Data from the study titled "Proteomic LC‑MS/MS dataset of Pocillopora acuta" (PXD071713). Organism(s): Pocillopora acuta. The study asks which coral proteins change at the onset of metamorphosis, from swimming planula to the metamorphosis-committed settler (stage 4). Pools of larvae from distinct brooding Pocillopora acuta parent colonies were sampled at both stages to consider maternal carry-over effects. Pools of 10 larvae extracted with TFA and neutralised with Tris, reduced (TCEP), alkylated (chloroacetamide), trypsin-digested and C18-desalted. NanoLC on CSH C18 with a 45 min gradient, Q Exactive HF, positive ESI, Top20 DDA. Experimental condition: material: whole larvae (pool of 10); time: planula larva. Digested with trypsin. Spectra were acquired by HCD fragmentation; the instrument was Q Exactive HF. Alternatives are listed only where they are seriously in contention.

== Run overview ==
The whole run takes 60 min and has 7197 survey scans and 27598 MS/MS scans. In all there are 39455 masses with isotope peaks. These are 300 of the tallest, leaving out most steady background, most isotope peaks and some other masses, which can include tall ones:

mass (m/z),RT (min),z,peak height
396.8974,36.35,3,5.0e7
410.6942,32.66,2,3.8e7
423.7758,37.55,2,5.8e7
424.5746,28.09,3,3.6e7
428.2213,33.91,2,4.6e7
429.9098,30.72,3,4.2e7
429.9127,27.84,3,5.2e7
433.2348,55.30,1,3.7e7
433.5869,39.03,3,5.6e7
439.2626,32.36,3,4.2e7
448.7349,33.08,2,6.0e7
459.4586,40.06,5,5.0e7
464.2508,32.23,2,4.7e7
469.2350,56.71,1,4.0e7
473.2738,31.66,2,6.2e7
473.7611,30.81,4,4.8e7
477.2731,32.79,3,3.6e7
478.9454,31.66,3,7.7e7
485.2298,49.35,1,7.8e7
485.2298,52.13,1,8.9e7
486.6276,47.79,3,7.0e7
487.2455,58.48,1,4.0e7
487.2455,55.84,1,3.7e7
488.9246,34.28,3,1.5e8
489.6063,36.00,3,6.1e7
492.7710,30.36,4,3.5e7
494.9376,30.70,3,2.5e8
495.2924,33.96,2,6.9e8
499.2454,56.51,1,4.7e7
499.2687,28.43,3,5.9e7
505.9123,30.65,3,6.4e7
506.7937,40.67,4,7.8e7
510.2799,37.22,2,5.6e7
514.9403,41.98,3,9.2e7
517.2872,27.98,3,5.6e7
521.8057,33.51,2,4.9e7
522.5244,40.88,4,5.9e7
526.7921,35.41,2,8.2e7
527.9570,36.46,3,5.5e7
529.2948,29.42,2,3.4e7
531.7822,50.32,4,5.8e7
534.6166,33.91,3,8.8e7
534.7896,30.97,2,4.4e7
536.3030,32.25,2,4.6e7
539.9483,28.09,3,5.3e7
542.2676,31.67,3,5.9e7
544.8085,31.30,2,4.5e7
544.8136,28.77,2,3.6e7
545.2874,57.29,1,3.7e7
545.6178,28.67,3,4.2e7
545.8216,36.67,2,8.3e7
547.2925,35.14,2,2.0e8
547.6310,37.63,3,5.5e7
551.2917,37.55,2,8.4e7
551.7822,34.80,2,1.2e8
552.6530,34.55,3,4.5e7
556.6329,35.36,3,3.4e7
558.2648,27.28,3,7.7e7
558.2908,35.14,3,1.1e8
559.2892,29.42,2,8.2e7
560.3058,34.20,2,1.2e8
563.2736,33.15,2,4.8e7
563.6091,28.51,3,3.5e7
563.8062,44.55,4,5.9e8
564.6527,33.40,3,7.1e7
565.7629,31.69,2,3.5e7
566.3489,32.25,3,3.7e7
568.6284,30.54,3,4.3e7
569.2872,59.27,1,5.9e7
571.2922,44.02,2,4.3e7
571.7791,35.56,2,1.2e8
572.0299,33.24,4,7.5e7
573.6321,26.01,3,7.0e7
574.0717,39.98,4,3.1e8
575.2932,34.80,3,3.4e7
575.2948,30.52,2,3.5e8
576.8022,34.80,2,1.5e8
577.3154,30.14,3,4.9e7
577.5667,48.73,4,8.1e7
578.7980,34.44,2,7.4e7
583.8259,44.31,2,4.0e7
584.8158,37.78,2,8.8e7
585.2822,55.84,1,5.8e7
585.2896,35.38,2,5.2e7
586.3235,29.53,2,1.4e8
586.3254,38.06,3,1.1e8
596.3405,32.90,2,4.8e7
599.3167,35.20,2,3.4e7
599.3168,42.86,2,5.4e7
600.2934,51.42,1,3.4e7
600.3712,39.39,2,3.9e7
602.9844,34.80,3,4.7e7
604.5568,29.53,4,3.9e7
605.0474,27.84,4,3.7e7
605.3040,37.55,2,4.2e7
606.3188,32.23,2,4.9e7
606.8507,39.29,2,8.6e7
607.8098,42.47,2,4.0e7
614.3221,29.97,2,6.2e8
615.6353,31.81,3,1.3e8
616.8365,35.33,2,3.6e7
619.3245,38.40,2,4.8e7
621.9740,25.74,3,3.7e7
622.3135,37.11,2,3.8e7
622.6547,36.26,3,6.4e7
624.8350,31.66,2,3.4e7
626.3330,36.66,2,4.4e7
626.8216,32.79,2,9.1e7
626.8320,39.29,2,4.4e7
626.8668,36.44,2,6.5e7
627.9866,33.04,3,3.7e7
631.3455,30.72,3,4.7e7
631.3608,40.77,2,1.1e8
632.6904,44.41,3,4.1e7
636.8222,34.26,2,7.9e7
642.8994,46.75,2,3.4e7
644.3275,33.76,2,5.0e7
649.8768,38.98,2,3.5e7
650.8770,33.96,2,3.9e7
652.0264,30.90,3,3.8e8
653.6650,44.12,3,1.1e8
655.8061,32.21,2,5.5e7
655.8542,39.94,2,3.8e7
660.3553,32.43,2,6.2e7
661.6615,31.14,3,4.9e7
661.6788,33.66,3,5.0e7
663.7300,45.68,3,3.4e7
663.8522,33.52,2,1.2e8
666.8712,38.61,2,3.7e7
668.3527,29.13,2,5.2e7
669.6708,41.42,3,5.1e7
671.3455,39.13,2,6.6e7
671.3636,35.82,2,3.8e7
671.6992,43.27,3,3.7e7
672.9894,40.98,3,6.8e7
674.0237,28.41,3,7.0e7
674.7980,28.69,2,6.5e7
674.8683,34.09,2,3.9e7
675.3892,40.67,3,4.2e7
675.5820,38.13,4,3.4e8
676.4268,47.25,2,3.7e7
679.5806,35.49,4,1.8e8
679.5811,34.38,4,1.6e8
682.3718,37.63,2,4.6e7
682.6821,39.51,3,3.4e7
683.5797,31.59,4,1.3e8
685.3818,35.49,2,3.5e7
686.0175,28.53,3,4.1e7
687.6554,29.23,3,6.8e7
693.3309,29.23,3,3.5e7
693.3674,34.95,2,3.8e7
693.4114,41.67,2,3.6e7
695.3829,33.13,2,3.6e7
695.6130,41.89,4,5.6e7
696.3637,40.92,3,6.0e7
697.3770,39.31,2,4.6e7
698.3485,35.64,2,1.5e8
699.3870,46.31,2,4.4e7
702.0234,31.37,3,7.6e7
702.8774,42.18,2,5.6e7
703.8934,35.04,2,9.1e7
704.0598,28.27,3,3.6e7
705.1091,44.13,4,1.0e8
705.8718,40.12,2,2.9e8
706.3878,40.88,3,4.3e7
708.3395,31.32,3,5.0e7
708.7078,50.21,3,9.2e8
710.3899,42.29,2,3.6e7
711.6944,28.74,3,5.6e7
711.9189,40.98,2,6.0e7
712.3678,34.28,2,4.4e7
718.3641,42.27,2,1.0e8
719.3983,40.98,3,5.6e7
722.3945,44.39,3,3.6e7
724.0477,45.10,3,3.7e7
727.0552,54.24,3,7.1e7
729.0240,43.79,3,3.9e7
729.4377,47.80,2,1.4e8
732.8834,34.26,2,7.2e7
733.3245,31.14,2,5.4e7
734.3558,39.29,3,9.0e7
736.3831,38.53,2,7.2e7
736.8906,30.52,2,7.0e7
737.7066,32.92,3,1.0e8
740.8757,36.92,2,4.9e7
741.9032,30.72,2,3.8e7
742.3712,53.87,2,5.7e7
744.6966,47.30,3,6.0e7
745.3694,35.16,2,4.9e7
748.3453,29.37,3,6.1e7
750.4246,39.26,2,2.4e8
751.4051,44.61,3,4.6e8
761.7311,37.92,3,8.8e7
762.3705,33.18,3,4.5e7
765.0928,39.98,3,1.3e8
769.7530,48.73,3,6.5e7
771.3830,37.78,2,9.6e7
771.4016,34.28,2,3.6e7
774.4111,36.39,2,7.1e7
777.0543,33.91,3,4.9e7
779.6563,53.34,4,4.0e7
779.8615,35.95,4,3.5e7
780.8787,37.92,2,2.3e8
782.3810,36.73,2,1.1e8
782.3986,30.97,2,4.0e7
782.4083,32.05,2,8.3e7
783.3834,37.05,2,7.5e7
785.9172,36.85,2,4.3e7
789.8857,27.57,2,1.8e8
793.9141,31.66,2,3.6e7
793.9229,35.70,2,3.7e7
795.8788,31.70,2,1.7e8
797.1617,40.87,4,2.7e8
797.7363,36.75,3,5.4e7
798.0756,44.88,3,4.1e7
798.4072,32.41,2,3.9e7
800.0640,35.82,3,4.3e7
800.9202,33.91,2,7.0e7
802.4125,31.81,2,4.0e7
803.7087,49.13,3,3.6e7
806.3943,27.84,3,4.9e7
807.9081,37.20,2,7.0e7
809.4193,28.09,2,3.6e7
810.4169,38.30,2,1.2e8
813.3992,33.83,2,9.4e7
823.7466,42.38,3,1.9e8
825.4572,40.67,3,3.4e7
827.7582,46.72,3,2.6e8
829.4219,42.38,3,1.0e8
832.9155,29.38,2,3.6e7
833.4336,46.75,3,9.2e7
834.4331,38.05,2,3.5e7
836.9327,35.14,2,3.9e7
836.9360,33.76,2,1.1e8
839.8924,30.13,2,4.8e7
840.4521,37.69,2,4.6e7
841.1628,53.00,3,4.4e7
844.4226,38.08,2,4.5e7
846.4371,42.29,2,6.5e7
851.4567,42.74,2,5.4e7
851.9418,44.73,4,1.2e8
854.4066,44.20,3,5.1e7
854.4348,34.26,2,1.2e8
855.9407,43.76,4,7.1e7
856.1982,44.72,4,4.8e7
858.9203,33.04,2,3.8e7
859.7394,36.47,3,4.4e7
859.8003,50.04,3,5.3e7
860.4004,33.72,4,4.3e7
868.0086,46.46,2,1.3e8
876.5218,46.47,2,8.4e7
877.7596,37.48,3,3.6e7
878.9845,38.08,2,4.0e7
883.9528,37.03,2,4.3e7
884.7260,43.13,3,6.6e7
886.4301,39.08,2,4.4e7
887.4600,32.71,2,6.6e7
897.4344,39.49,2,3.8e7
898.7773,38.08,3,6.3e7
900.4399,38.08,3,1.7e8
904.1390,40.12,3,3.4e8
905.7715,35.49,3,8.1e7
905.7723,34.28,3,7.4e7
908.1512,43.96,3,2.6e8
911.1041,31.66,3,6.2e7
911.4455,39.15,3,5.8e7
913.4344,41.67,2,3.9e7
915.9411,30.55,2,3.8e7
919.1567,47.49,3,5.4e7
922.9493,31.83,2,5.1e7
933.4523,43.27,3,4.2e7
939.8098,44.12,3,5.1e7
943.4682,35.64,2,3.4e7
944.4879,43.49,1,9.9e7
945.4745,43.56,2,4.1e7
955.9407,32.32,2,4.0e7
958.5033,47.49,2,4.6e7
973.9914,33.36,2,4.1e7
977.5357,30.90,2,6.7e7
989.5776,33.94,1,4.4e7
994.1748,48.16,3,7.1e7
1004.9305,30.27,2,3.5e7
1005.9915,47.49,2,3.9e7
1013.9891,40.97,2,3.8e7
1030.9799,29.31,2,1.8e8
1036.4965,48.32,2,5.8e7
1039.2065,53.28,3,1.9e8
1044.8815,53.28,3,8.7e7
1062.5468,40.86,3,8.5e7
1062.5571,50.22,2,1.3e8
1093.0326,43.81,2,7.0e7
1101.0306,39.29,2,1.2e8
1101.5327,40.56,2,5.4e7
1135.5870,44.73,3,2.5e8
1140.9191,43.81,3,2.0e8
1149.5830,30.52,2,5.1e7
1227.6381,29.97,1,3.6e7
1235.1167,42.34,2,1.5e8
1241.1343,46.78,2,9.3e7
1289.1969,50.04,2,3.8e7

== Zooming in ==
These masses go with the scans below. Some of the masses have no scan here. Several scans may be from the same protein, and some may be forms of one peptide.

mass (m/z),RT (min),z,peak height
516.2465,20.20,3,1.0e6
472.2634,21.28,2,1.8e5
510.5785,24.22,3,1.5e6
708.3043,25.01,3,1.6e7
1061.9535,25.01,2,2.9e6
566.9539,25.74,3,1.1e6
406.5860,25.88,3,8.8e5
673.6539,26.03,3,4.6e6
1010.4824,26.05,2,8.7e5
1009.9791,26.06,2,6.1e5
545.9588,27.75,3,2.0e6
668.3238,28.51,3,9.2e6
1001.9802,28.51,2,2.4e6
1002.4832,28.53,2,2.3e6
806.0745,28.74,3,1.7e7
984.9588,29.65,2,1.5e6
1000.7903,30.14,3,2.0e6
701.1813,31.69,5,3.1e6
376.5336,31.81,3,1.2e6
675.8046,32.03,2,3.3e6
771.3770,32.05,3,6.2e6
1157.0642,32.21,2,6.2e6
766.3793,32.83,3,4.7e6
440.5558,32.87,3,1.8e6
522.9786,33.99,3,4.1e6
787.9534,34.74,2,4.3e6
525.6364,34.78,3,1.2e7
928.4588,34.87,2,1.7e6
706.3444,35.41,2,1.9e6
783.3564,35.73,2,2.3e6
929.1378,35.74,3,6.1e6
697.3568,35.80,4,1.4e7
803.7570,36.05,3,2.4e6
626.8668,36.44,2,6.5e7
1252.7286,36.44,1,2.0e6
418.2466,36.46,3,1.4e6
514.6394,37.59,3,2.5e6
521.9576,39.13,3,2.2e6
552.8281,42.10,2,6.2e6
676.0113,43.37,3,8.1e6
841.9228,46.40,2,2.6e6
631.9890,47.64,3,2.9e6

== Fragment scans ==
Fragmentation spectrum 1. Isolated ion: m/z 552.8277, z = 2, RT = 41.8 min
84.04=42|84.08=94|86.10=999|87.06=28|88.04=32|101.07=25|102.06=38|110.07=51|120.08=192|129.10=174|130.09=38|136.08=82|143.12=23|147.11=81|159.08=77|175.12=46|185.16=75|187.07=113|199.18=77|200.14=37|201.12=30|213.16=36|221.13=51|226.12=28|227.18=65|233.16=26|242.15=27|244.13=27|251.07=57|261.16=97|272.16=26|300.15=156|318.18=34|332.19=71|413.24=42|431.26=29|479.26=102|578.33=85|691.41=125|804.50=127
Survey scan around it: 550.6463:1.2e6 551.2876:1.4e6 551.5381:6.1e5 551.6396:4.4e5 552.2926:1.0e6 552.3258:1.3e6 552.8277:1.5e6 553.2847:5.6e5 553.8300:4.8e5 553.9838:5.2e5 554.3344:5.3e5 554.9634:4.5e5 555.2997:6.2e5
Match: DAILLVFANK via the M+1 peak, probability 0.90
Protein: ADP-ribosylation factor (PMEA_00012732, A0AAU9WVJ7, Pocillopora meandrina)
Interpreted peaks:
L/I immonium	86.10
F immonium	120.08
y1-H2O	129.10
b3	300.15
y7	804.50
y6	691.41
b2	187.07
y4	479.26
y2	261.16
K-NH3 immonium	84.08
y5	578.33
y1	147.11
int(IL-CO)	199.18
a2	159.08
int(LV-CO)	185.16
y3	332.19
int(IL)	227.18
b4	413.24
y1-NH3	130.09
int(LV)	213.16
int(VFA)	318.18
a1	88.04
int(LVFA)	431.26
N immonium	87.06
y2-NH3	244.13
a3	272.16

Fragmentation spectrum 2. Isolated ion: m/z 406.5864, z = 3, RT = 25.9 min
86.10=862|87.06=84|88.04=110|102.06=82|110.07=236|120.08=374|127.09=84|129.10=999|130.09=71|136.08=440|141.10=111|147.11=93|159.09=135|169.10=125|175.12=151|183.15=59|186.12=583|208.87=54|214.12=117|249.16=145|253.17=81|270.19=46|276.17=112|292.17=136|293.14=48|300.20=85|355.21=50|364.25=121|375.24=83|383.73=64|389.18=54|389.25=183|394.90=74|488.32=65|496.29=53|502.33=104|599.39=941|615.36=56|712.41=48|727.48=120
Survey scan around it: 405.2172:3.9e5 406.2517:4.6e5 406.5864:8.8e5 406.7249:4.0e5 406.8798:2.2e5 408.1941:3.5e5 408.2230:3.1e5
Match: NVLYKPIITR via the M+1 peak, probability 0.99
Protein: F5/8 type C domain-containing protein (PMEA_00001637, A0AAU9WC68, Pocillopora meandrina)
Interpreted peaks:
y5	599.39
L/I immonium	86.10
a2	186.12
Y immonium	136.08
y3	389.25
y1	175.12
int(YK)	292.17
y6++	364.25
y6	727.48
b2	214.12
y2	276.17
y5++	300.20
a1	87.06

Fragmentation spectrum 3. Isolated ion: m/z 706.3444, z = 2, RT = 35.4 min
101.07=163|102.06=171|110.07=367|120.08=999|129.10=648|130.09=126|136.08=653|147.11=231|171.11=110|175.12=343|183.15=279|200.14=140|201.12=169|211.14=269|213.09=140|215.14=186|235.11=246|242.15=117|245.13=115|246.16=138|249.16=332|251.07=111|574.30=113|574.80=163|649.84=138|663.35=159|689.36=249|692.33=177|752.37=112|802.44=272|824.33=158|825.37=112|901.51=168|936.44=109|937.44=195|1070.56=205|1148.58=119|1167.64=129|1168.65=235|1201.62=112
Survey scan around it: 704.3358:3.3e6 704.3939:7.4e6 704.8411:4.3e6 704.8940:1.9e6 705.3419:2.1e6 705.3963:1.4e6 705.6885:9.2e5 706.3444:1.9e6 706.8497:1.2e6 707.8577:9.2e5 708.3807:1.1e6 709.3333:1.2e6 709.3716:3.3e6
Match: unidentified

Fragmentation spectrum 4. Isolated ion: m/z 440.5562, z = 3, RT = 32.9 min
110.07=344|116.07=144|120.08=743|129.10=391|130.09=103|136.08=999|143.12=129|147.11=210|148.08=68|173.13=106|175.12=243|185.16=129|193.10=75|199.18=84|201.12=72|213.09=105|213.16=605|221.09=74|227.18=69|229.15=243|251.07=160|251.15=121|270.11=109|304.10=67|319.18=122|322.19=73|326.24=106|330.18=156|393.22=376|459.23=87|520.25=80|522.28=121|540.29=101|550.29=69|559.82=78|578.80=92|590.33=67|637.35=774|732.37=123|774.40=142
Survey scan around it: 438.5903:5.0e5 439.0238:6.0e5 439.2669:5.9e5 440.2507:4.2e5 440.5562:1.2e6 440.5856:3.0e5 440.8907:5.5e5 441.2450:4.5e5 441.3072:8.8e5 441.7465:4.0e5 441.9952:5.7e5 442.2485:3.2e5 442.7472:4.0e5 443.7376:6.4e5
Match: YGPDLHPFAFR, probability 0.99
Protein: Peptidylglycine monooxygenase (pdam_00000832, A0A3M6TVA5, Pocillopora damicornis)
Interpreted peaks:
Y immonium	136.08
y5	637.35
F immonium	120.08
y3	393.22
H immonium	110.07
y1	175.12
y6	774.40
y5++	319.18
int(LH)	251.15
y4-H2O	522.28
int(GPD)	270.11
int(PD)	213.09
y4	540.29
y10++	578.80
a2	193.10
b2	221.09
y2	322.19
y9++	550.29

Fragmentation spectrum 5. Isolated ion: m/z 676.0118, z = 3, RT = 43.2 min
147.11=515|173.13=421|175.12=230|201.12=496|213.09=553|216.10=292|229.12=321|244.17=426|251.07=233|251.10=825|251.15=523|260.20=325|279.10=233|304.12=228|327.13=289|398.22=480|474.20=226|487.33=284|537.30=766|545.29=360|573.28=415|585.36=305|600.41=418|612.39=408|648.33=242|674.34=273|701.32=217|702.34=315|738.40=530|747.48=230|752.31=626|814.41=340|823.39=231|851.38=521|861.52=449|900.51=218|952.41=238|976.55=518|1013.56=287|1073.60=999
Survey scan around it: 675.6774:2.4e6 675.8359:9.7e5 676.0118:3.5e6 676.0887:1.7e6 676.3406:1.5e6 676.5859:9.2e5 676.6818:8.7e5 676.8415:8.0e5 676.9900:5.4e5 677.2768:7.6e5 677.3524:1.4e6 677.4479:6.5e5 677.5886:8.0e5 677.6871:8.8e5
Match: DYTKEDVTPN(deam)NFLNILK via the M+1 peak, probability 0.85
Protein: legumain (PMEA_00022490, A0AAU9XFC9, Pocillopora meandrina)
Interpreted peaks:
y9	1073.60
a2	251.10
y9++	537.30
b6	752.31
int(PN(deam))	213.09
b7	851.38
y8	976.55
y1	147.11
int(VT)	201.12
y7	861.52
y4++	244.17
int(VT-CO)	173.13
y5	600.41
y2	260.20
int(PN(deam)N)	327.13
y4	487.33
b2	279.10
a7	823.39
y6	747.48

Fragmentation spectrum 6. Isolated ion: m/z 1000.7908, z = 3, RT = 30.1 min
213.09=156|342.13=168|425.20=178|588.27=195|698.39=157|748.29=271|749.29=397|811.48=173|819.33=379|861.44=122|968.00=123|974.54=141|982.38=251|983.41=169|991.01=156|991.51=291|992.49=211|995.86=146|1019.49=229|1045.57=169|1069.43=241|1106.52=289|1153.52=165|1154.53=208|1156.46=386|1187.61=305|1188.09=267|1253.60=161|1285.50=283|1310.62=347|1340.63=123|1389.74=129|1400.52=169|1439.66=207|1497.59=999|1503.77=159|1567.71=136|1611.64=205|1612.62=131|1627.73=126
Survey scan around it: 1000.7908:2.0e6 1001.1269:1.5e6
Match: LKNNIDIYATTAANPDESSYAC(cam)YYDK, probability 0.99
Protein: legumain (PMEA_00022490, A0AAU9XFC9, Pocillopora meandrina)
Interpreted peaks:
y12	1497.59
y12++	749.29
y9	1156.46
y6	819.33
y10	1285.50
y5	748.29
y7	982.38
y8	1069.43
y13	1611.64
y4	588.27
y3	425.20
b7	811.48
y11	1400.52
b9	1045.57
int(PDE)	342.13
b14	1503.77
b6	698.39
int(PD)	213.09
b8	974.54
b13	1389.74

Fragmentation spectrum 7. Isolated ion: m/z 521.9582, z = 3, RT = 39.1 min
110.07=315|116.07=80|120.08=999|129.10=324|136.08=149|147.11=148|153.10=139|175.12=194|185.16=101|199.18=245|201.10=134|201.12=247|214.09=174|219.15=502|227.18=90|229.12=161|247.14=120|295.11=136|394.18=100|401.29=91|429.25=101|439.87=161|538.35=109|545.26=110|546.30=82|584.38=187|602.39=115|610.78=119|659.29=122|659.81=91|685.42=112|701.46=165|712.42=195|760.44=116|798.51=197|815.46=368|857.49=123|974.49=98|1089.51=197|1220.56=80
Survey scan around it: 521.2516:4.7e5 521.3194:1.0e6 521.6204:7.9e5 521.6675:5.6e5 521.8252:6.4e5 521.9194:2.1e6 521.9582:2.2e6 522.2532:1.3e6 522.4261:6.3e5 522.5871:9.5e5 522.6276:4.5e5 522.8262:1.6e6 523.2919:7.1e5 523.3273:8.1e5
Match: FM(ox)VLSLPTIYHVK, probability 0.99
Protein: Thioredoxin domain-containing protein (pdam_00011589, A0A3M6TIE0, Pocillopora damicornis)
Interpreted peaks:
F immonium	120.08
y1-H2O	129.10
H immonium	110.07
Y immonium	136.08
y1	147.11
b2	295.11
y7	857.49
y6	760.44
y7++	429.25
b3	394.18
y4	546.30

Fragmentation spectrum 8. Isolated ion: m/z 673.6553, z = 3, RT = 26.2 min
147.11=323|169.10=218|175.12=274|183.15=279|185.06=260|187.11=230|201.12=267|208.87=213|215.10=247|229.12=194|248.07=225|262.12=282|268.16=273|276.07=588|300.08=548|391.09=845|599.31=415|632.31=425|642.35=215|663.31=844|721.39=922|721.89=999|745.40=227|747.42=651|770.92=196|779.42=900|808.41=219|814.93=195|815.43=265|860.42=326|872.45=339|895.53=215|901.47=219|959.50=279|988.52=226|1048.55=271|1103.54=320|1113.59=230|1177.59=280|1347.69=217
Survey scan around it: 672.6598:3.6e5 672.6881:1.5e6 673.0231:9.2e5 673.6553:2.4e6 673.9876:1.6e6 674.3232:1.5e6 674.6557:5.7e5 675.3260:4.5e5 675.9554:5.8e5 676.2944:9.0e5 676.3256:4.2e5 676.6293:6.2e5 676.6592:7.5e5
Match: DC(cam)DAPLGIESGKIPNSAM(ox)K, probability 0.90
Protein: F5/8 type C domain-containing protein (PMEA_00001637, A0AAU9WC68, Pocillopora meandrina)
Interpreted peaks:
y14-H2O++	721.89
y15++	779.42
b3	391.09
y6	663.31
y15-CH4SO++	747.42
b2	276.07
y6-CH4SO	599.31
y17++	872.45
y1	147.11
y11	1177.59
int(PLG)	268.16
y10	1048.55
y11-CH4SO	1113.59
a2	248.07
int(AP)	169.10
y13	1347.69
y16++	814.93

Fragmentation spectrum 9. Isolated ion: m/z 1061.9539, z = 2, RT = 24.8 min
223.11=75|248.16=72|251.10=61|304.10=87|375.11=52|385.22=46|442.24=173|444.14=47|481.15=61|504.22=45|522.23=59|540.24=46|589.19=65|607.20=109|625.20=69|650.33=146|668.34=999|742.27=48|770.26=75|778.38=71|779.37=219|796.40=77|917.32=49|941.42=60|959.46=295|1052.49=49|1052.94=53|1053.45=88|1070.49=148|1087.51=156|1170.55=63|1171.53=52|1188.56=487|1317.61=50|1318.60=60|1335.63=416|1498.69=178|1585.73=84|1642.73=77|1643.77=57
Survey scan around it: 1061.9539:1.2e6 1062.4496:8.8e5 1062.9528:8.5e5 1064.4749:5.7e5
Match: YSDDGSYFTQYQPEGHTK, probability 0.99
Protein: a variant or close relative of F5/8 type C domain-containing protein (PMEA_00001637, A0AAU9WC68, Pocillopora meandrina)
Interpreted peaks:
y6	668.34
y10	1188.56
y11	1335.63
y8	959.46
y7-NH3	779.37
y12	1498.69
y4	442.24
y9	1087.51
y9-NH3	1070.49
y6-H2O	650.33
b6-H2O	607.20
p-NH3++	1053.45
y13	1585.73
y7	796.40
y14	1642.73
a2	223.11
b7-H2O	770.26
y2	248.16
y7-H2O	778.38
b6	625.20
y10-H2O	1170.55
b2	251.10
b4	481.15
y11-NH3	1318.60
int(PEGHT)	522.23
p-H2O++	1052.94
int(SDDG)	375.11
y10-NH3	1171.53
y11-H2O	1317.61
b8-H2O	917.32
y3	385.22
int(YFTQ)	540.24

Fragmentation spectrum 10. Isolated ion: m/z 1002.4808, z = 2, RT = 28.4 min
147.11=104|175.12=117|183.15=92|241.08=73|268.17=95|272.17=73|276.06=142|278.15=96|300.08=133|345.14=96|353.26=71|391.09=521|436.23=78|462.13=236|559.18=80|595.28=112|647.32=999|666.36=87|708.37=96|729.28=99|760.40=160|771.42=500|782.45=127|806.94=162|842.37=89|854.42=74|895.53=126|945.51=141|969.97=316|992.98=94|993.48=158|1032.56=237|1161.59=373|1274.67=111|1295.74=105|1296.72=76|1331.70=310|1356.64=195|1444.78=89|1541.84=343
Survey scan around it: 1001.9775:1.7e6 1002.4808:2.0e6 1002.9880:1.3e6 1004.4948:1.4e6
Match: DC(cam)DAPLGIESGKIPNSAMK via the M+1 peak, probability 0.99
Protein: F5/8 type C domain-containing protein (PMEA_00001637, A0AAU9WC68, Pocillopora meandrina)
Interpreted peaks:
y6	647.32
b3	391.09
y15++	771.42
y11	1161.59
y15	1541.84
y13	1331.70
y10	1032.56
b4	462.13
b13	1356.64
y16++	806.94
y7	760.40
p-H2O++ M+1	993.48
b2	276.06
y9	945.51
y12	1274.67
y1	147.11
b7	729.28
y2	278.15
int(PLG)	268.17
p-H2O++	992.98
b8	842.37
y14	1444.78
y13++	666.36
b5	559.18
y4	436.23

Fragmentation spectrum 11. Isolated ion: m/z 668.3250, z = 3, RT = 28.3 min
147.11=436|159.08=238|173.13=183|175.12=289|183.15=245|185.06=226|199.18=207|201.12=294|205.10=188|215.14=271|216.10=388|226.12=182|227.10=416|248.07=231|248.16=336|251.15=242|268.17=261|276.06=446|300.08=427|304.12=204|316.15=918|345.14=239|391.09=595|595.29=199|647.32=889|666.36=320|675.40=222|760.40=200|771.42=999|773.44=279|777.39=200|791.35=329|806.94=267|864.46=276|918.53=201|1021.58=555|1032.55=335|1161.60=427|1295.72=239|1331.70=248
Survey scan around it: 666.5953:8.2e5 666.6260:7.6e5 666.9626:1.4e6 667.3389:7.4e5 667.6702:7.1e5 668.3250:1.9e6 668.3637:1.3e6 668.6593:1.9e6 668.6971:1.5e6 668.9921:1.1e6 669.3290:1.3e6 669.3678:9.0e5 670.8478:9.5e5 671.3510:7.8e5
Against scan 8, the neutral mass is about 15.99 Da lighter. The peaks in common include scan 8's b2, b3 and y1. Shifted by that mass, divided by the ion's charge: scan 8's y6 to 647.32, y10 to 1032.55, y11 to 1161.60, y13 to 1331.70, y15++ to 771.42.
Match: DC(cam)DAPLGIESGKIPNSAMK, probability 0.99
Protein: F5/8 type C domain-containing protein (PMEA_00001637, A0AAU9WC68, Pocillopora meandrina)
Interpreted peaks:
y15++	771.42
y6	647.32
b3	391.09
b2	276.06
y1	147.11
y11	1161.60
y10	1032.55
y13++	666.36
y17++	864.46
y16++	806.94
int(PLG)	268.17
y13	1331.70
int(SA)	159.08
a2	248.07
y7	760.40
Likely co-fragmented peptide: TNEIHIYTLDKNTLVTK/3 at m/z 668.37, with b2 216.10, y2 248.16, b3 345.14, b5 595.29, y6 675.40, y11 1295.72

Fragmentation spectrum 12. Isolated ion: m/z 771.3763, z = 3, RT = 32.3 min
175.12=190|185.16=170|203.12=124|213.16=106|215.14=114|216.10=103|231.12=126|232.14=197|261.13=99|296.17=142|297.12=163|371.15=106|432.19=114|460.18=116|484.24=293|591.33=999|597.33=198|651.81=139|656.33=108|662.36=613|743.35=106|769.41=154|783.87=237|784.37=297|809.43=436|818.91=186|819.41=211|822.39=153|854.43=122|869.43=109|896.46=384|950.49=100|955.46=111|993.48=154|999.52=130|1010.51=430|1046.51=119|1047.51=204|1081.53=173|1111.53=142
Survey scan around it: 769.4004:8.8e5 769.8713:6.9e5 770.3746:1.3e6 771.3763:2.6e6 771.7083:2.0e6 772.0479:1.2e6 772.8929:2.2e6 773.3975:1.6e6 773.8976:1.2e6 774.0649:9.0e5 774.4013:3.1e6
Match: IPDSAITASSSSNANSFAPYVGR, probability 0.99
Protein: F5/8 type C domain-containing protein (PMEA_00001637, A0AAU9WC68, Pocillopora meandrina)
Interpreted peaks:
y5	591.33
y6	662.36
y7	809.43
y9	1010.51
y8	896.46
b5	484.24
b6	597.33
y2	232.14
y1	175.12
y10	1081.53
b8	769.41
y9-NH3	993.48
y5++	296.17
int(IT)	215.14
int(PDSA)	371.15
int(PY)	261.13

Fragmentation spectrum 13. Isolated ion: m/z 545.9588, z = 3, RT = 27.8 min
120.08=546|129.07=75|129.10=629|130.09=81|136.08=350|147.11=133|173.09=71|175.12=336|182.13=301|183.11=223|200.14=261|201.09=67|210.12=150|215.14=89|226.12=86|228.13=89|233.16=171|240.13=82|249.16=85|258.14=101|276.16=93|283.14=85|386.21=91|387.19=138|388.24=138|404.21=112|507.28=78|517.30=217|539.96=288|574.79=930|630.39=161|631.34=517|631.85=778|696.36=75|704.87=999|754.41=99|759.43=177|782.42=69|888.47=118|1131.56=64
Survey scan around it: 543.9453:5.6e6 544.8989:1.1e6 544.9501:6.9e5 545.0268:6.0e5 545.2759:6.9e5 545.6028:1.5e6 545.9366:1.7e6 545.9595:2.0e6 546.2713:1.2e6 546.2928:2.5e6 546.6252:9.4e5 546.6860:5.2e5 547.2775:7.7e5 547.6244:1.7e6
Match: QVFIGNSDRFTPVR, probability 0.90
Protein: F5/8 type C domain-containing protein (PMEA_00001637, A0AAU9WC68, Pocillopora meandrina)
Interpreted peaks:
y12++	704.87
y10++	574.79
F immonium	120.08
y11++	631.34
y1	175.12
p-H2O+++	539.96
a2	200.14
b2-H2O	210.12
y6++	388.24
y13++	754.41
b2	228.13
y10-NH3	1131.56

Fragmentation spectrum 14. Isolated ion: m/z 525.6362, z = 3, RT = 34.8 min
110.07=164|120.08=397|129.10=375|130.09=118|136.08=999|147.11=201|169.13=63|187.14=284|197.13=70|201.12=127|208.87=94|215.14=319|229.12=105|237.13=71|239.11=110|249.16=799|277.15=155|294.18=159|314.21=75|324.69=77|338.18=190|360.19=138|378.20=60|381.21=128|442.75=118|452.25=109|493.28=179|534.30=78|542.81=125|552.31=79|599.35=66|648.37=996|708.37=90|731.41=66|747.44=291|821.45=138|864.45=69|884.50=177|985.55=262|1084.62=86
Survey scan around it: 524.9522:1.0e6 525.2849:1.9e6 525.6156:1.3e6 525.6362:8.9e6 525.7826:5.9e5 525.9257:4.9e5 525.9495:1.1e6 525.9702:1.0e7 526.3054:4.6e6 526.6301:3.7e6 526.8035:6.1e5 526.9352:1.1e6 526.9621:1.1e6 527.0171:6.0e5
Match: LYTLVTHVPVASFK, probability 0.99
Protein: Large ribosomal subunit protein eL31 (pdam_00001732, A0A3M6UPV7, Pocillopora damicornis)
Interpreted peaks:
Y immonium	136.08
y6	648.37
a2	249.16
F immonium	120.08
y1-H2O	129.10
int(TL)	215.14
y7	747.44
int(TL-CO)	187.14
y9	985.55
y1	147.11
int(VTH)	338.18
y9++	493.28
y8	884.50
H immonium	110.07
y2	294.18
b2	277.15
b3-H2O	360.19
y3	381.21
int(VT)	201.12
y10++	542.81
y1-NH3	130.09
y8++	442.75
int(TH)	239.11
y4	452.25
y10	1084.62
y10-NH3++	534.30
y6++	324.69
int(TLV)	314.21
int(HV)	237.13
int(VP)	197.13
y11++	599.35
y13++	731.41
int(VP-CO)	169.13
b3	378.20

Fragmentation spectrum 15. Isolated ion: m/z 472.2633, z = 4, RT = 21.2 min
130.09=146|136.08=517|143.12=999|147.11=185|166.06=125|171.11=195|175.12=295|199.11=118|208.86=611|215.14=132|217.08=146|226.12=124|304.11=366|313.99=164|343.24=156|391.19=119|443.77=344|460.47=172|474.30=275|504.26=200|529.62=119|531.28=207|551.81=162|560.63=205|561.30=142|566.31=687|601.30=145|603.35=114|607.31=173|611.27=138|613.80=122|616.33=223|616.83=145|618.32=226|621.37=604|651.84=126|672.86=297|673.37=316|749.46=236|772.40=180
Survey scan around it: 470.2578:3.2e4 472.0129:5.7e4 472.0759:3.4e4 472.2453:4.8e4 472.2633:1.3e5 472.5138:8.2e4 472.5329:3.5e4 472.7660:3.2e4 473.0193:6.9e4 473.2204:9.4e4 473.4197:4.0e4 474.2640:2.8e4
Match: GLQNKIESEHKFTVVR via the M+1 peak, probability 0.98
Protein: P-type Cu(+) transporter (pdam_00005527, A0A3M6TAB1, Pocillopora damicornis)
Interpreted peaks:
a2	143.12
y5	621.37
y7++	443.77
y11++ M+1	673.37
y11++	672.86
y1	175.12
y4	474.30
y6	749.46
y10++	616.33
b2	171.11
y10-H2O++	607.31
y9++	551.81
int(ES)	217.08
y13+++	529.62
y5-H2O	603.35

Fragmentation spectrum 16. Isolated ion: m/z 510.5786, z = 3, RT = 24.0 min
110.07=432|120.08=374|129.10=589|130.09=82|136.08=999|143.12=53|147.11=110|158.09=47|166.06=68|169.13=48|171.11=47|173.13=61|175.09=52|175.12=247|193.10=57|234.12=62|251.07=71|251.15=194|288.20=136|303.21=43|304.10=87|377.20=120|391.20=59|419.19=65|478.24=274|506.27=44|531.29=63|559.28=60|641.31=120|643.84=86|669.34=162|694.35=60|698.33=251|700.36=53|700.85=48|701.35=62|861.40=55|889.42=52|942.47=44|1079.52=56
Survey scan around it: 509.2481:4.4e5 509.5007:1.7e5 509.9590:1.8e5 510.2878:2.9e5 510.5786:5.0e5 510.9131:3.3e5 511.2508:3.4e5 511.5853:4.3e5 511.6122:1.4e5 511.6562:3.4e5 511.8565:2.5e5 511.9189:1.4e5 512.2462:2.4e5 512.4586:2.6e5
Match: IHPTGYYGYTAMR, probability 0.99
Protein: F5/8 type C domain-containing protein (PMEA_00001637, A0AAU9WC68, Pocillopora meandrina)
Interpreted peaks:
Y immonium	136.08
H immonium	110.07
y4	478.24
y6	698.33
y1	175.12
b2	251.15
b6	669.34
y3	377.20
y5	641.31
int(PTGY)	419.19
b8	889.42
y1-NH3	158.09
b5	506.27

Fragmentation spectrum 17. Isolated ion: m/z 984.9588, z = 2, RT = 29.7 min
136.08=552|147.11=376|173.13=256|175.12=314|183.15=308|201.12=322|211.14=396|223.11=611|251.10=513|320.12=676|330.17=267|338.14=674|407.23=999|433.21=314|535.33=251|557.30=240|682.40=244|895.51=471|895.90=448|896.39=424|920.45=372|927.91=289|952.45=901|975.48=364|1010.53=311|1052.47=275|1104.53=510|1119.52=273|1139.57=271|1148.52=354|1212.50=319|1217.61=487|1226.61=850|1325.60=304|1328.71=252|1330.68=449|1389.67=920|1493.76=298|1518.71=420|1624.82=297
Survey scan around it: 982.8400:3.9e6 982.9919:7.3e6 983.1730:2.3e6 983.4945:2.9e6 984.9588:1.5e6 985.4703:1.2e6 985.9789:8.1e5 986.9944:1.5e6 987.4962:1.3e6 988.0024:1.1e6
Match: SYSLEYSEDGGVFKPYK, probability 0.90
Protein: F5/8 type C domain-containing protein (PMEA_00001637, A0AAU9WC68, Pocillopora meandrina)
Interpreted peaks:
y3	407.23
y12	1389.67
y11	1226.61
b3-H2O	320.12
b3	338.14
a2	223.11
Y immonium	136.08
b2	251.10
y8	895.51
y13	1518.71
y1	147.11
int(SL)	201.12
b4-H2O	433.21
y9	1010.53
y10	1139.57
int(SLE)	330.17
int(SL-CO)	173.13
y4	535.33
y5	682.40

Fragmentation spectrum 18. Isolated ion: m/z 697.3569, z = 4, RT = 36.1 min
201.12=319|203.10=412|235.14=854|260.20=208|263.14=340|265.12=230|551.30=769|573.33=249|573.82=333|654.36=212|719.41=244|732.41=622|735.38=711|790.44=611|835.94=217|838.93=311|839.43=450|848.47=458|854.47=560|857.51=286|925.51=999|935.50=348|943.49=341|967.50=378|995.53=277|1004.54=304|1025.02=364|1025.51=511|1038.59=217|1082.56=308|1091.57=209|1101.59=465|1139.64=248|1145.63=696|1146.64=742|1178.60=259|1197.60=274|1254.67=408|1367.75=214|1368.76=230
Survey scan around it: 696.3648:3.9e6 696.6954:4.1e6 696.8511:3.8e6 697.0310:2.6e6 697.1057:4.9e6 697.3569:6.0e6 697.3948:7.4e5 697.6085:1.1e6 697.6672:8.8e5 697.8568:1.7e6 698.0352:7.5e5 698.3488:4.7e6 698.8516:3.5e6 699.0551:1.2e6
Match: YVVSSSLDGSLFQFQEHKPYTVPR via the M+2 peak, probability 0.90
Protein: F5/8 type C domain-containing protein (PMEA_00001637, A0AAU9WC68, Pocillopora meandrina)
Interpreted peaks:
a2	235.14
y6	732.41
y17++ M+1	1025.51
y13++ M+1	839.43
y10	1254.67
y16++	967.50
y17++	1025.02
b2	263.14
y13++	838.93

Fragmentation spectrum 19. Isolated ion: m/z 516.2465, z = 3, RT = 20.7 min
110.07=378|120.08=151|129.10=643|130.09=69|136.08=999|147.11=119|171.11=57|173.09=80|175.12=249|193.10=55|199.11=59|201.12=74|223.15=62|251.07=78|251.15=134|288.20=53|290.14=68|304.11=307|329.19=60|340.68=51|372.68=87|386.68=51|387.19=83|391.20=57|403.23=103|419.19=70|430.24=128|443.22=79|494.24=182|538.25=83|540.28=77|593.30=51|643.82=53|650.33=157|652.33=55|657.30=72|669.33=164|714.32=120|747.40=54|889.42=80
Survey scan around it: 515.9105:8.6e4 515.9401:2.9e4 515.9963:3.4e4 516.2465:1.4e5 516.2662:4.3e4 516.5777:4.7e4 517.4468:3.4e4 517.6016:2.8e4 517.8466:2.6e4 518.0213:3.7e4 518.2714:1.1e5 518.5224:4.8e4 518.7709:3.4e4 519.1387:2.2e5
Match: IHPTGYYGYTAM(ox)R via the M+1 peak, probability 0.99
Protein: F5/8 type C domain-containing protein (PMEA_00001637, A0AAU9WC68, Pocillopora meandrina)
Interpreted peaks:
Y immonium	136.08
H immonium	110.07
y1	175.12
y4	494.24
b6	669.33
y6-CH4SO	650.33
b2	251.15
y4-CH4SO	430.24
y6	714.32
int(TA)	173.09
b8	889.42
y5	657.30
int(PTGY)	419.19
a2	223.15
y3-CH4SO	329.19
int(PT)	199.11
int(PT-CO)	171.11
y5-CH4SO	593.30

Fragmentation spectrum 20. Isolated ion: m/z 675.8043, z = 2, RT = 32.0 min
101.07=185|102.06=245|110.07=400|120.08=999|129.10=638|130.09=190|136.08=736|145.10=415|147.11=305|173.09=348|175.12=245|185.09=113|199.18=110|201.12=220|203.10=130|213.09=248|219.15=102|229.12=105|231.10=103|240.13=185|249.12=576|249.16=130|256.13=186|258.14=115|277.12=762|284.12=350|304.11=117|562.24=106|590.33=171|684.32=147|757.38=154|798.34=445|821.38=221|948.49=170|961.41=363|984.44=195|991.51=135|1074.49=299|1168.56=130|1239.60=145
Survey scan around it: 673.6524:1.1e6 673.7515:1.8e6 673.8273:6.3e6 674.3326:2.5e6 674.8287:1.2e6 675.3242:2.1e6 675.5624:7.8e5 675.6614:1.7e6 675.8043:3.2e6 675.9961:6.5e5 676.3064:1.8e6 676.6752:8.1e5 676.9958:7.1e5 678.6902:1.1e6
Match: FELYGC(cam)TEGFK, probability 0.90
Protein: a variant or close relative of F5/8 type C domain-containing protein (PMEA_00001637, A0AAU9WC68, Pocillopora meandrina)
Interpreted peaks:
F immonium	120.08
b2	277.12
Y immonium	136.08
y1-H2O	129.10
a2	249.12
y7	798.34
y8	961.41
y1	147.11
y9	1074.49
int(TE-H2O)	213.09
E immonium	102.06
y1-NH3	130.09
int(TE-CO)	203.10
int(TE)	231.10

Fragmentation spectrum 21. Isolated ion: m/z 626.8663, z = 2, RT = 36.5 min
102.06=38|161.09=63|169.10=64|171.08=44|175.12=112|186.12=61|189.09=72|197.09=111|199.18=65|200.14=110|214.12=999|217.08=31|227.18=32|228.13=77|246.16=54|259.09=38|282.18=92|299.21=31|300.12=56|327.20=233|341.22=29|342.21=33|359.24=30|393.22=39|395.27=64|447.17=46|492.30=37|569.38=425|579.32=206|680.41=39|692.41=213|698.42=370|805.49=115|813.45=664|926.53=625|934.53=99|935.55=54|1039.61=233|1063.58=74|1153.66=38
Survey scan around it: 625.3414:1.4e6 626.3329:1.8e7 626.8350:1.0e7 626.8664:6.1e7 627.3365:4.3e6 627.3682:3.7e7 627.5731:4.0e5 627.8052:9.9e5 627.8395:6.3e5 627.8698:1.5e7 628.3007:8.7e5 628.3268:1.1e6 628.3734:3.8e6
Match: VNILDEPIIAR, probability 0.99
Protein: F5/8 type C domain-containing protein (PMEA_00001637, A0AAU9WC68, Pocillopora meandrina)
Interpreted peaks:
b2	214.12
y7	813.45
y8	926.53
y5	569.38
y6	698.42
y9	1039.61
b3	327.20
y1	175.12
b2-NH3	197.09
int(NI-CO)	200.14
int(NI)	228.13
int(IL-CO)	199.18
int(PIIA)	395.27
a2	186.12
y2	246.16
y6-H2O	680.41
y10	1153.66
E immonium	102.06
int(IL)	227.18
a3	299.21
y3	359.24
int(NIL)	341.22
Likely co-fragmented peptide: TSEELLSVAFR/2 at m/z 626.33, with b2 189.09, y3 393.22, b4 447.17, y4 492.30, y5 579.32, y6 692.41, y7 805.49, y8 934.53, y9 1063.58

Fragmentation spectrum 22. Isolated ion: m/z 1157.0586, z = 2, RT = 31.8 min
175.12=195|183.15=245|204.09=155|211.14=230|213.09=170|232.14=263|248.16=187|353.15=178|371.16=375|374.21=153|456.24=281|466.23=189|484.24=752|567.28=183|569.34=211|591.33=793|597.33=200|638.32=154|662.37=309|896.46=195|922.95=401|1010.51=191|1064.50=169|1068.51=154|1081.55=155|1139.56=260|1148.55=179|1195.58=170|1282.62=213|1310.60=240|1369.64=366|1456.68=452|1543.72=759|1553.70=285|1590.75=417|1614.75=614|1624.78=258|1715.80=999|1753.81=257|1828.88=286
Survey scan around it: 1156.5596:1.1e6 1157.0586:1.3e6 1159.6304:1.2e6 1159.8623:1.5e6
Match: IPDSAITASSSSNANSFAPYVGR via the M+1 peak, probability 0.99
Protein: F5/8 type C domain-containing protein (PMEA_00001637, A0AAU9WC68, Pocillopora meandrina)
Interpreted peaks:
y17	1715.80
y5	591.33
y15	1543.72
b5	484.24
y16	1614.75
y14	1456.68
int(PDSA)	371.16
y13	1369.64
y6	662.37
y18	1828.88
a5	456.24
y2	232.14
a2	183.15
b2	211.14
y12	1282.62
b6	597.33
y1	175.12
y8	896.46
y9	1010.51
b5-H2O	466.23
int(PD)	213.09
y11	1195.58
y10-NH3	1064.50
y10	1081.55

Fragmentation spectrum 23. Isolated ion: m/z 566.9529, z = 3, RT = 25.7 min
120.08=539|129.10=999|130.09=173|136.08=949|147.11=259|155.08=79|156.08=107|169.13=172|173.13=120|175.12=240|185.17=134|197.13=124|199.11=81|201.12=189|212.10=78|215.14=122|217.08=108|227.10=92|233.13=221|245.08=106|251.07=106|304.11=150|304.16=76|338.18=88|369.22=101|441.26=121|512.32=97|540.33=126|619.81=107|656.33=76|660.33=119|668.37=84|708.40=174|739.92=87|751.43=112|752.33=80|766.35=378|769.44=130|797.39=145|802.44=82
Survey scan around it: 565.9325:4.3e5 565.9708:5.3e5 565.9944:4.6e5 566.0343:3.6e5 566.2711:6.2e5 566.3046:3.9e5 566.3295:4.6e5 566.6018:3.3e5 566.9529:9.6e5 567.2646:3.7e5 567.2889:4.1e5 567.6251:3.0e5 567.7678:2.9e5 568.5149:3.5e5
Match: RGNIVQTYPAMEYR via the M+1 peak, probability 0.90
Protein: Protein DD3-3 (pdam_00003549, A0A3M6V6G1, Pocillopora damicornis)
Interpreted peaks:
Y immonium	136.08
y6	766.35
y1	175.12
b7	769.44
b5	540.33
b4	441.26
b7-H2O	751.43
b3-NH3++	156.08
y2	338.18
b6	668.37

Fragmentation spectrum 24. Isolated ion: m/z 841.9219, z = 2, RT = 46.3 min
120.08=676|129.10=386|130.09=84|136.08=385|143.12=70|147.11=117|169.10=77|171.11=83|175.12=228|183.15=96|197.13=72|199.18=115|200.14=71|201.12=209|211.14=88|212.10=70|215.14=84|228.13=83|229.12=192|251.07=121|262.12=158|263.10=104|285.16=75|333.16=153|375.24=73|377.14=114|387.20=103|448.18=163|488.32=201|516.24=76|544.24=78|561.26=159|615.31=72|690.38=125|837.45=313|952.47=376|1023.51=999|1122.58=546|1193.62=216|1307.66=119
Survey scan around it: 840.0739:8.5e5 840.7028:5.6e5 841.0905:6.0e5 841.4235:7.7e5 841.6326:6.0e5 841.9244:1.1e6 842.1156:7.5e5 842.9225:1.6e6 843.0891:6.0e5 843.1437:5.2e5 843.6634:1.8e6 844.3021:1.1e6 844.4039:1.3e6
Match: LDFNAVADFSDLSIR, probability 0.99
Protein: P-type Cu(+) transporter (pdam_00005527, A0A3M6TAB1, Pocillopora damicornis)
Interpreted peaks:
y9	1023.51
F immonium	120.08
y10	1122.58
y8	952.47
y7	837.45
y1	175.12
y11	1193.62
a2	201.12
y4	488.32
b2	229.12
int(DFNA)	448.18
b5	561.26
int(FN)	262.12
int(FNA)	333.16
y6	690.38
y12	1307.66
int(DFN)	377.14
int(DF)	263.10
int(AV)	171.11
b5-NH3	544.24
int(NAV)	285.16
int(AV-CO)	143.12

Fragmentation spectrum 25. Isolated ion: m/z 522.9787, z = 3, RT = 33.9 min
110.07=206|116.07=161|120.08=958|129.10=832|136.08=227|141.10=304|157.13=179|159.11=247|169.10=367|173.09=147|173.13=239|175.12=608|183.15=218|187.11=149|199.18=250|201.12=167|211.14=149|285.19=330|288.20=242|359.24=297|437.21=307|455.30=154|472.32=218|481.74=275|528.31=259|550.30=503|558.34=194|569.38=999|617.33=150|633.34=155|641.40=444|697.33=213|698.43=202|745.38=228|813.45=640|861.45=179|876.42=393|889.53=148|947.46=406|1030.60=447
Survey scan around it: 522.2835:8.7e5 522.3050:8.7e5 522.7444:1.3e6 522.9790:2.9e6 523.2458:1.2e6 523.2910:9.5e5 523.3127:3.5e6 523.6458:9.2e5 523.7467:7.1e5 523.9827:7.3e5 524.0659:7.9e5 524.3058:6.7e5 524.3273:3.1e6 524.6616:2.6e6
Relative to scan 21, this peptide measures about 314.20 Da heavier. Shared peaks include that scan's y1, y3, y5 and y7. Moved by the same mass: that scan's b2 to 528.31 (b5 here), b3 to 641.40 (b6 here).
Match: SVKVNILDEPIIAR, probability 0.99
Protein: F5/8 type C domain-containing protein (PMEA_00001637, A0AAU9WC68, Pocillopora meandrina)
Interpreted peaks:
y5	569.38
y7	813.45
y1	175.12
b6	641.40
b2-H2O	169.10
y5++	285.19
y3	359.24
b5	528.31
a2	159.11
y4	472.32
y4-NH3	455.30
b2	187.11

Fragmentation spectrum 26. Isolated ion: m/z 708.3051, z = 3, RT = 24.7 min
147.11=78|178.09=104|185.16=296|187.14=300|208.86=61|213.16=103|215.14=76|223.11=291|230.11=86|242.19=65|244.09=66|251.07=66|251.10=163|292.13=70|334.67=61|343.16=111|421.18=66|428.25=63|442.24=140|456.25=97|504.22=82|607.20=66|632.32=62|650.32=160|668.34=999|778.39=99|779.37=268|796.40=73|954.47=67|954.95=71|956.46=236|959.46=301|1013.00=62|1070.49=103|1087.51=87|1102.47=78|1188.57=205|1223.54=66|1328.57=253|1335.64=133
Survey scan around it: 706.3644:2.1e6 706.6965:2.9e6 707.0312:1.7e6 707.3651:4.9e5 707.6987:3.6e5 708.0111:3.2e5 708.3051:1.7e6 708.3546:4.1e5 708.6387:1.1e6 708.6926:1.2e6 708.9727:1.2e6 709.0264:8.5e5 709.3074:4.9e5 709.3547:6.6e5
The same neutral mass as scan 9, at another charge and at about the same time. The peaks in common include scan 9's b2, y4, y6, y7, y8, y9, y10 and y11.
Match: YSDDGSYFTQYQPEGHTK, probability 0.99
Protein: a variant or close relative of F5/8 type C domain-containing protein (PMEA_00001637, A0AAU9WC68, Pocillopora meandrina)
Interpreted peaks:
y6	668.34
y8	959.46
a2	223.11
y7-NH3	779.37
y10	1188.57
b2	251.10
y6-H2O	650.32
y4	442.24
y11	1335.64
y9-NH3	1070.49
y7-H2O	778.39
y9	1087.51
int(TQ)	230.11
y1	147.11
y7	796.40
int(QY)	292.13
int(PEGH)	421.18
b6-H2O	607.20
y6++	334.67

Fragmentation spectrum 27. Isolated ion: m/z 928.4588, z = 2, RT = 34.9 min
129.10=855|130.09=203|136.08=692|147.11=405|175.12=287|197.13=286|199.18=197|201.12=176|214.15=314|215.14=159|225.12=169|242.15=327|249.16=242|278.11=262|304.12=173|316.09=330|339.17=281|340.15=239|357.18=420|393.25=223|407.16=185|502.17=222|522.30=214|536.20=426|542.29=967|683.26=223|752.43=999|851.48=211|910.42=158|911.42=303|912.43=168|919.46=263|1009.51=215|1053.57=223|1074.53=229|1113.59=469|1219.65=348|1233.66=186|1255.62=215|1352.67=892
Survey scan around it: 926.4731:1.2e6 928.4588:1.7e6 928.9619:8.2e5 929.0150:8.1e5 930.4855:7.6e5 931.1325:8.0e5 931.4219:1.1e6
Match: QLDFPSDSDVPLPGSGPK, probability 0.90
Protein: Peptidylglycine monooxygenase (pdam_00000832, A0A3M6TVA5, Pocillopora damicornis)
Interpreted peaks:
y8	752.43
y6	542.29
y14	1352.67
y1-H2O	129.10
b3	357.18
y1	147.11
b2	242.15
a2	214.15
int(VP)	197.13
b3-H2O	339.17
p-H2O++	919.46
b3-NH3	340.15
y11	1053.57
y13	1255.62
y1-NH3	130.09
b2-NH3	225.12

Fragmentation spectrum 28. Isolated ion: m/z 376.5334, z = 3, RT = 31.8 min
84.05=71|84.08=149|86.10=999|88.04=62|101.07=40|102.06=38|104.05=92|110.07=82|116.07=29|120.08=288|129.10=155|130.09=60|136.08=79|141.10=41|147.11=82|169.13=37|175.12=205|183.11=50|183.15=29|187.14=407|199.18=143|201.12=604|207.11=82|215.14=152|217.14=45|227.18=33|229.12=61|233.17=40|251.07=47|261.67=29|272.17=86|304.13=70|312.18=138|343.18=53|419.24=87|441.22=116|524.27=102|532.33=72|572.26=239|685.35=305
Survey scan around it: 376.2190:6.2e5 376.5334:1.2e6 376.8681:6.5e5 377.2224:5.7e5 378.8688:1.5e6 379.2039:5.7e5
Match: DLTLLMEHR, probability 0.99
Protein: P-type Cu(+) transporter (pdam_00005527, A0A3M6TAB1, Pocillopora damicornis)
Interpreted peaks:
L/I immonium	86.10
a2	201.12
int(LT-CO)	187.14
y5	685.35
y4	572.26
y1	175.12
int(LT)	215.14
int(LL-CO)	199.18
y2	312.18
y3	441.22
M immonium	104.05
H immonium	110.07
E-H2O immonium	84.05
a1	88.04
b2	229.12
y5++	343.18
E immonium	102.06
int(LL)	227.18

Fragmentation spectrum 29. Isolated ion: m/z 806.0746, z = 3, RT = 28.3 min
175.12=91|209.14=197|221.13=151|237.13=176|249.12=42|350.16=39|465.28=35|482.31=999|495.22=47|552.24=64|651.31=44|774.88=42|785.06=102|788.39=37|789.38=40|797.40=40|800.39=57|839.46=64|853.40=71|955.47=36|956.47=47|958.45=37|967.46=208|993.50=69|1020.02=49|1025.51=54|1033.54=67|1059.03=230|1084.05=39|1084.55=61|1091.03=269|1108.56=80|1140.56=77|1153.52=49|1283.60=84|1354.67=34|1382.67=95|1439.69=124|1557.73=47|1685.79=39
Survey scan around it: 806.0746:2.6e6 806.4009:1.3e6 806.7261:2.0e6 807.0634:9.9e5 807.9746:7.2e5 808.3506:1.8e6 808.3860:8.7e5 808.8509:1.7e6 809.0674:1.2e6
Match: TFKANSDRYTVVGHELDPPIR via the M+1 peak, probability 0.30 or TFKAN(deam)SDRYTVVGHELDPPIR, probability 0.25 or TFKANSDR(cit)YTVVGHELDPPIR, probability 0.05
Protein: a variant or close relative of F5/8 type C domain-containing protein (PMEA_00001637, A0AAU9WC68, Pocillopora meandrina), if the peptide is right
Interpreted peaks under the best match:
y4	482.31
a2	221.13
y1	175.12
y9	1033.54
y7	839.46
y18++	1020.02
int(HELD)	495.22
b2	249.12
y4-NH3	465.28

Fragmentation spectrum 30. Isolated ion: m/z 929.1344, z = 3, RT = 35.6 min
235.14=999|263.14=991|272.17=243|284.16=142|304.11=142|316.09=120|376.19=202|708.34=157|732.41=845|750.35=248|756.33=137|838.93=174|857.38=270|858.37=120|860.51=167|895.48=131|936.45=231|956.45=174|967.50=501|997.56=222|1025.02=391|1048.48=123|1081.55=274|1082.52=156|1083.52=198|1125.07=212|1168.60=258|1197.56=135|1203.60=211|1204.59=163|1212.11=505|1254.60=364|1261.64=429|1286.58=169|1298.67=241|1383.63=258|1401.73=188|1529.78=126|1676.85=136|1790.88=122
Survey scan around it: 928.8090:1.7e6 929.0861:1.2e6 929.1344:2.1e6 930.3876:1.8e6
Match: YVVSSSLDGSLFQFQEHKPYTVPR via the M+1 peak, probability 0.99
Protein: F5/8 type C domain-containing protein (PMEA_00001637, A0AAU9WC68, Pocillopora meandrina)
Interpreted peaks:
a2	235.14
b2	263.14
y6	732.41
y21++	1212.11
y16++	967.50
y22++	1261.64
y17++	1025.02
y18++	1081.55
y20++	1168.60
y2	272.17
y8	997.56
y19++	1125.07
y21-NH3++	1203.60
y11	1401.73
y13++	838.93
y13	1676.85
y14++	895.48
y12	1529.78

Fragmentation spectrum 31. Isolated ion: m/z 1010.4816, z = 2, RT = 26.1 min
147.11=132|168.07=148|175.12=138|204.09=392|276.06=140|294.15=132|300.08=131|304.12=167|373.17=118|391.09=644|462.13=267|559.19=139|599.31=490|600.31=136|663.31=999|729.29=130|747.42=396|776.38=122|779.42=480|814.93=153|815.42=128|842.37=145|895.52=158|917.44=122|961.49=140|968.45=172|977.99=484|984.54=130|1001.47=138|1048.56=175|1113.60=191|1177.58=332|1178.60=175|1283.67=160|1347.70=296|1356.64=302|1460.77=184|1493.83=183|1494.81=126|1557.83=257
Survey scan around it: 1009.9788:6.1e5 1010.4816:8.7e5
Match: DC(cam)DAPLGIESGKIPNSAM(ox)K via the M+1 peak, probability 0.98
Protein: F5/8 type C domain-containing protein (PMEA_00001637, A0AAU9WC68, Pocillopora meandrina)
Interpreted peaks:
y6	663.31
b3	391.09
y6-CH4SO	599.31
p-CH4SO++	977.99
y15++	779.42
y15-CH4SO++	747.42
y11	1177.58
b13	1356.64
y13	1347.70
b4	462.13
y15	1557.83
y14	1460.77
y15-CH4SO	1493.83
y10	1048.56
y16++	814.93
b8	842.37
y9	961.49
b2	276.06
b5	559.19
p-NH3++	1001.47
y2	294.15
y1	147.11
b7	729.29

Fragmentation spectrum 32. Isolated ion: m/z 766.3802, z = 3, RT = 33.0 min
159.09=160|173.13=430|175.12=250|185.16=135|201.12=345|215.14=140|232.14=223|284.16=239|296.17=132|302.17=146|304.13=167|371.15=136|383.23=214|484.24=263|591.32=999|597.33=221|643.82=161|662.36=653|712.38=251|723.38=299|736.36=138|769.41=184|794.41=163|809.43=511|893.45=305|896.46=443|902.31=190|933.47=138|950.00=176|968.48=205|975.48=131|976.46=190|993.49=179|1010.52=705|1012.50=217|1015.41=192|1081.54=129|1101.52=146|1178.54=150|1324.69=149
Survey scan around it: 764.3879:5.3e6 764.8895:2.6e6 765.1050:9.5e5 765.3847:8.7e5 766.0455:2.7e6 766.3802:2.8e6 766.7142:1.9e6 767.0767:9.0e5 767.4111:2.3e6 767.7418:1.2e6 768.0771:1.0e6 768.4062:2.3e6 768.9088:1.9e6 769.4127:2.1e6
Match: IPDSAITASSSANANSFAPYVGR via the M+1 peak, probability 0.80 or IPDSAITASSSVSANSFAPYVGR, probability 0.10
Protein: F5/8 type C domain-containing protein (PMEA_00001637, A0AAU9WC68, Pocillopora meandrina), if the peptide is right
Interpreted peaks under the best match:
y5	591.32
y9	1010.52
y6	662.36
y7	809.43
y8	896.46
b5	484.24
y1	175.12
y2	232.14
b6	597.33
b11-H2O	1012.50
b8	769.41
int(IT)	215.14
int(PDSA)	371.15
y5++	296.17
y10	1081.54

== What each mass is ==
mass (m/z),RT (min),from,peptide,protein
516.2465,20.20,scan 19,IHPTGYYGYTAM(ox)R via the M+1 peak,F5/8 type C domain-containing protein (A0AAU9WC68)
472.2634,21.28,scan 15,GLQNKIESEHKFTVVR via the M+1 peak,P-type Cu(+) transporter (A0A3M6TAB1)
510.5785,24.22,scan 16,IHPTGYYGYTAMR,F5/8 type C domain-containing protein (A0AAU9WC68)
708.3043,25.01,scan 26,YSDDGSYFTQYQPEGHTK,a variant or close relative of F5/8 type C domain-containing protein (A0AAU9WC68)
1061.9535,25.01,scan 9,YSDDGSYFTQYQPEGHTK,a variant or close relative of F5/8 type C domain-containing protein (A0AAU9WC68)
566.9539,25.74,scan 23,RGNIVQTYPAMEYR via the M+1 peak,Protein DD3-3 (A0A3M6V6G1)
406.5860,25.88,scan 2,NVLYKPIITR via the M+1 peak,F5/8 type C domain-containing protein (A0AAU9WC68)
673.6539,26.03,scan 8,DC(cam)DAPLGIESGKIPNSAM(ox)K,F5/8 type C domain-containing protein (A0AAU9WC68)
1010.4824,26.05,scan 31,DC(cam)DAPLGIESGKIPNSAM(ox)K via the M+1 peak,F5/8 type C domain-containing protein (A0AAU9WC68)
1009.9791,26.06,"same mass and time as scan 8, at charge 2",DC(cam)DAPLGIESGKIPNSAM(ox)K,F5/8 type C domain-containing protein (A0AAU9WC68)
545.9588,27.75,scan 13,QVFIGNSDRFTPVR,F5/8 type C domain-containing protein (A0AAU9WC68)
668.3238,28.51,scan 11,DC(cam)DAPLGIESGKIPNSAMK,F5/8 type C domain-containing protein (A0AAU9WC68)
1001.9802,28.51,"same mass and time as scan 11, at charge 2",DC(cam)DAPLGIESGKIPNSAMK,F5/8 type C domain-containing protein (A0AAU9WC68)
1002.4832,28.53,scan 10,DC(cam)DAPLGIESGKIPNSAMK via the M+1 peak,F5/8 type C domain-containing protein (A0AAU9WC68)
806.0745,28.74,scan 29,TFKANSDRYTVVGHELDPPIR via the M+1 peak (only a guess),"a variant or close relative of F5/8 type C domain-containing protein (A0AAU9WC68), if the peptide is right"
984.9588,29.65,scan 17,SYSLEYSEDGGVFKPYK,F5/8 type C domain-containing protein (A0AAU9WC68)
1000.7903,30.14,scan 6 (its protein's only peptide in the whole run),LKNNIDIYATTAANPDESSYAC(cam)YYDK,legumain (A0AAU9XFC9) (rests on one peptide)
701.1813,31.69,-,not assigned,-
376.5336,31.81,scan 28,DLTLLMEHR,P-type Cu(+) transporter (A0A3M6TAB1)
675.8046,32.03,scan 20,FELYGC(cam)TEGFK,a variant or close relative of F5/8 type C domain-containing protein (A0AAU9WC68)
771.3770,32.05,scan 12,IPDSAITASSSSNANSFAPYVGR,F5/8 type C domain-containing protein (A0AAU9WC68)
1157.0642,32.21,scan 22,IPDSAITASSSSNANSFAPYVGR via the M+1 peak,F5/8 type C domain-containing protein (A0AAU9WC68)
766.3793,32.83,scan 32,IPDSAITASSSANANSFAPYVGR via the M+1 peak (uncertain),"F5/8 type C domain-containing protein (A0AAU9WC68), if the peptide is right"
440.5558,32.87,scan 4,YGPDLHPFAFR,Peptidylglycine monooxygenase (A0A3M6TVA5)
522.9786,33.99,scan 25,SVKVNILDEPIIAR,F5/8 type C domain-containing protein (A0AAU9WC68)
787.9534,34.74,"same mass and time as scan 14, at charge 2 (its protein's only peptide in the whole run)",LYTLVTHVPVASFK,Large ribosomal subunit protein eL31 (A0A3M6UPV7) (rests on one peptide)
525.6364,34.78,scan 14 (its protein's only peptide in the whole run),LYTLVTHVPVASFK,Large ribosomal subunit protein eL31 (A0A3M6UPV7) (rests on one peptide)
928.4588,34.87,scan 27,QLDFPSDSDVPLPGSGPK,Peptidylglycine monooxygenase (A0A3M6TVA5)
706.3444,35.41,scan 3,not assigned,-
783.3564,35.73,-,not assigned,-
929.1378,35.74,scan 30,YVVSSSLDGSLFQFQEHKPYTVPR via the M+1 peak,F5/8 type C domain-containing protein (A0AAU9WC68)
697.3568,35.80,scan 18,YVVSSSLDGSLFQFQEHKPYTVPR via the M+2 peak,F5/8 type C domain-containing protein (A0AAU9WC68)
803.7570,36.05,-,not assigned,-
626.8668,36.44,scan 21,VNILDEPIIAR,F5/8 type C domain-containing protein (A0AAU9WC68)
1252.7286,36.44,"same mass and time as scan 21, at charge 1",VNILDEPIIAR,F5/8 type C domain-containing protein (A0AAU9WC68)
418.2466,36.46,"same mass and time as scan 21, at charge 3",VNILDEPIIAR,F5/8 type C domain-containing protein (A0AAU9WC68)
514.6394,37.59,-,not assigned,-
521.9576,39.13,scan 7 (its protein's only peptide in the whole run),FM(ox)VLSLPTIYHVK,Thioredoxin domain-containing protein (A0A3M6TIE0) (rests on one peptide)
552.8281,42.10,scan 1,DAILLVFANK via the M+1 peak,ADP-ribosylation factor (A0AAU9WVJ7)
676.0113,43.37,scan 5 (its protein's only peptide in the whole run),DYTKEDVTPN(deam)NFLNILK via the M+1 peak,legumain (A0AAU9XFC9) (rests on one peptide)
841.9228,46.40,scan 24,LDFNAVADFSDLSIR,P-type Cu(+) transporter (A0A3M6TAB1)
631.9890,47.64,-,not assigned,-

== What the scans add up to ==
- Scans 2, 8, 9, 10, 11, 12, 13, 16, 17, 18, 19, 20, 21, 22, 25, 26, 30 and 31: 11 peptides of F5/8 type C domain-containing protein (PMEA_00001637, A0AAU9WC68, Pocillopora meandrina) or of its close relatives. Scans 29 and 32 may belong here too.
- Scans 4 and 27: 2 peptides of Peptidylglycine monooxygenase (pdam_00000832, A0A3M6TVA5, Pocillopora damicornis). These scans cover residues 613-623 and 729-746 of its 1088 residues.
- Scans 5 and 6: 2 peptides of legumain (PMEA_00022490, A0AAU9XFC9, Pocillopora meandrina). These scans cover residues 95-111 and 192-217 of its 428 residues.
- Scans 15, 24 and 28: 3 peptides of P-type Cu(+) transporter (pdam_00005527, A0A3M6TAB1, Pocillopora damicornis). These scans cover residues 20-43 and 173-188 of its 1193 residues.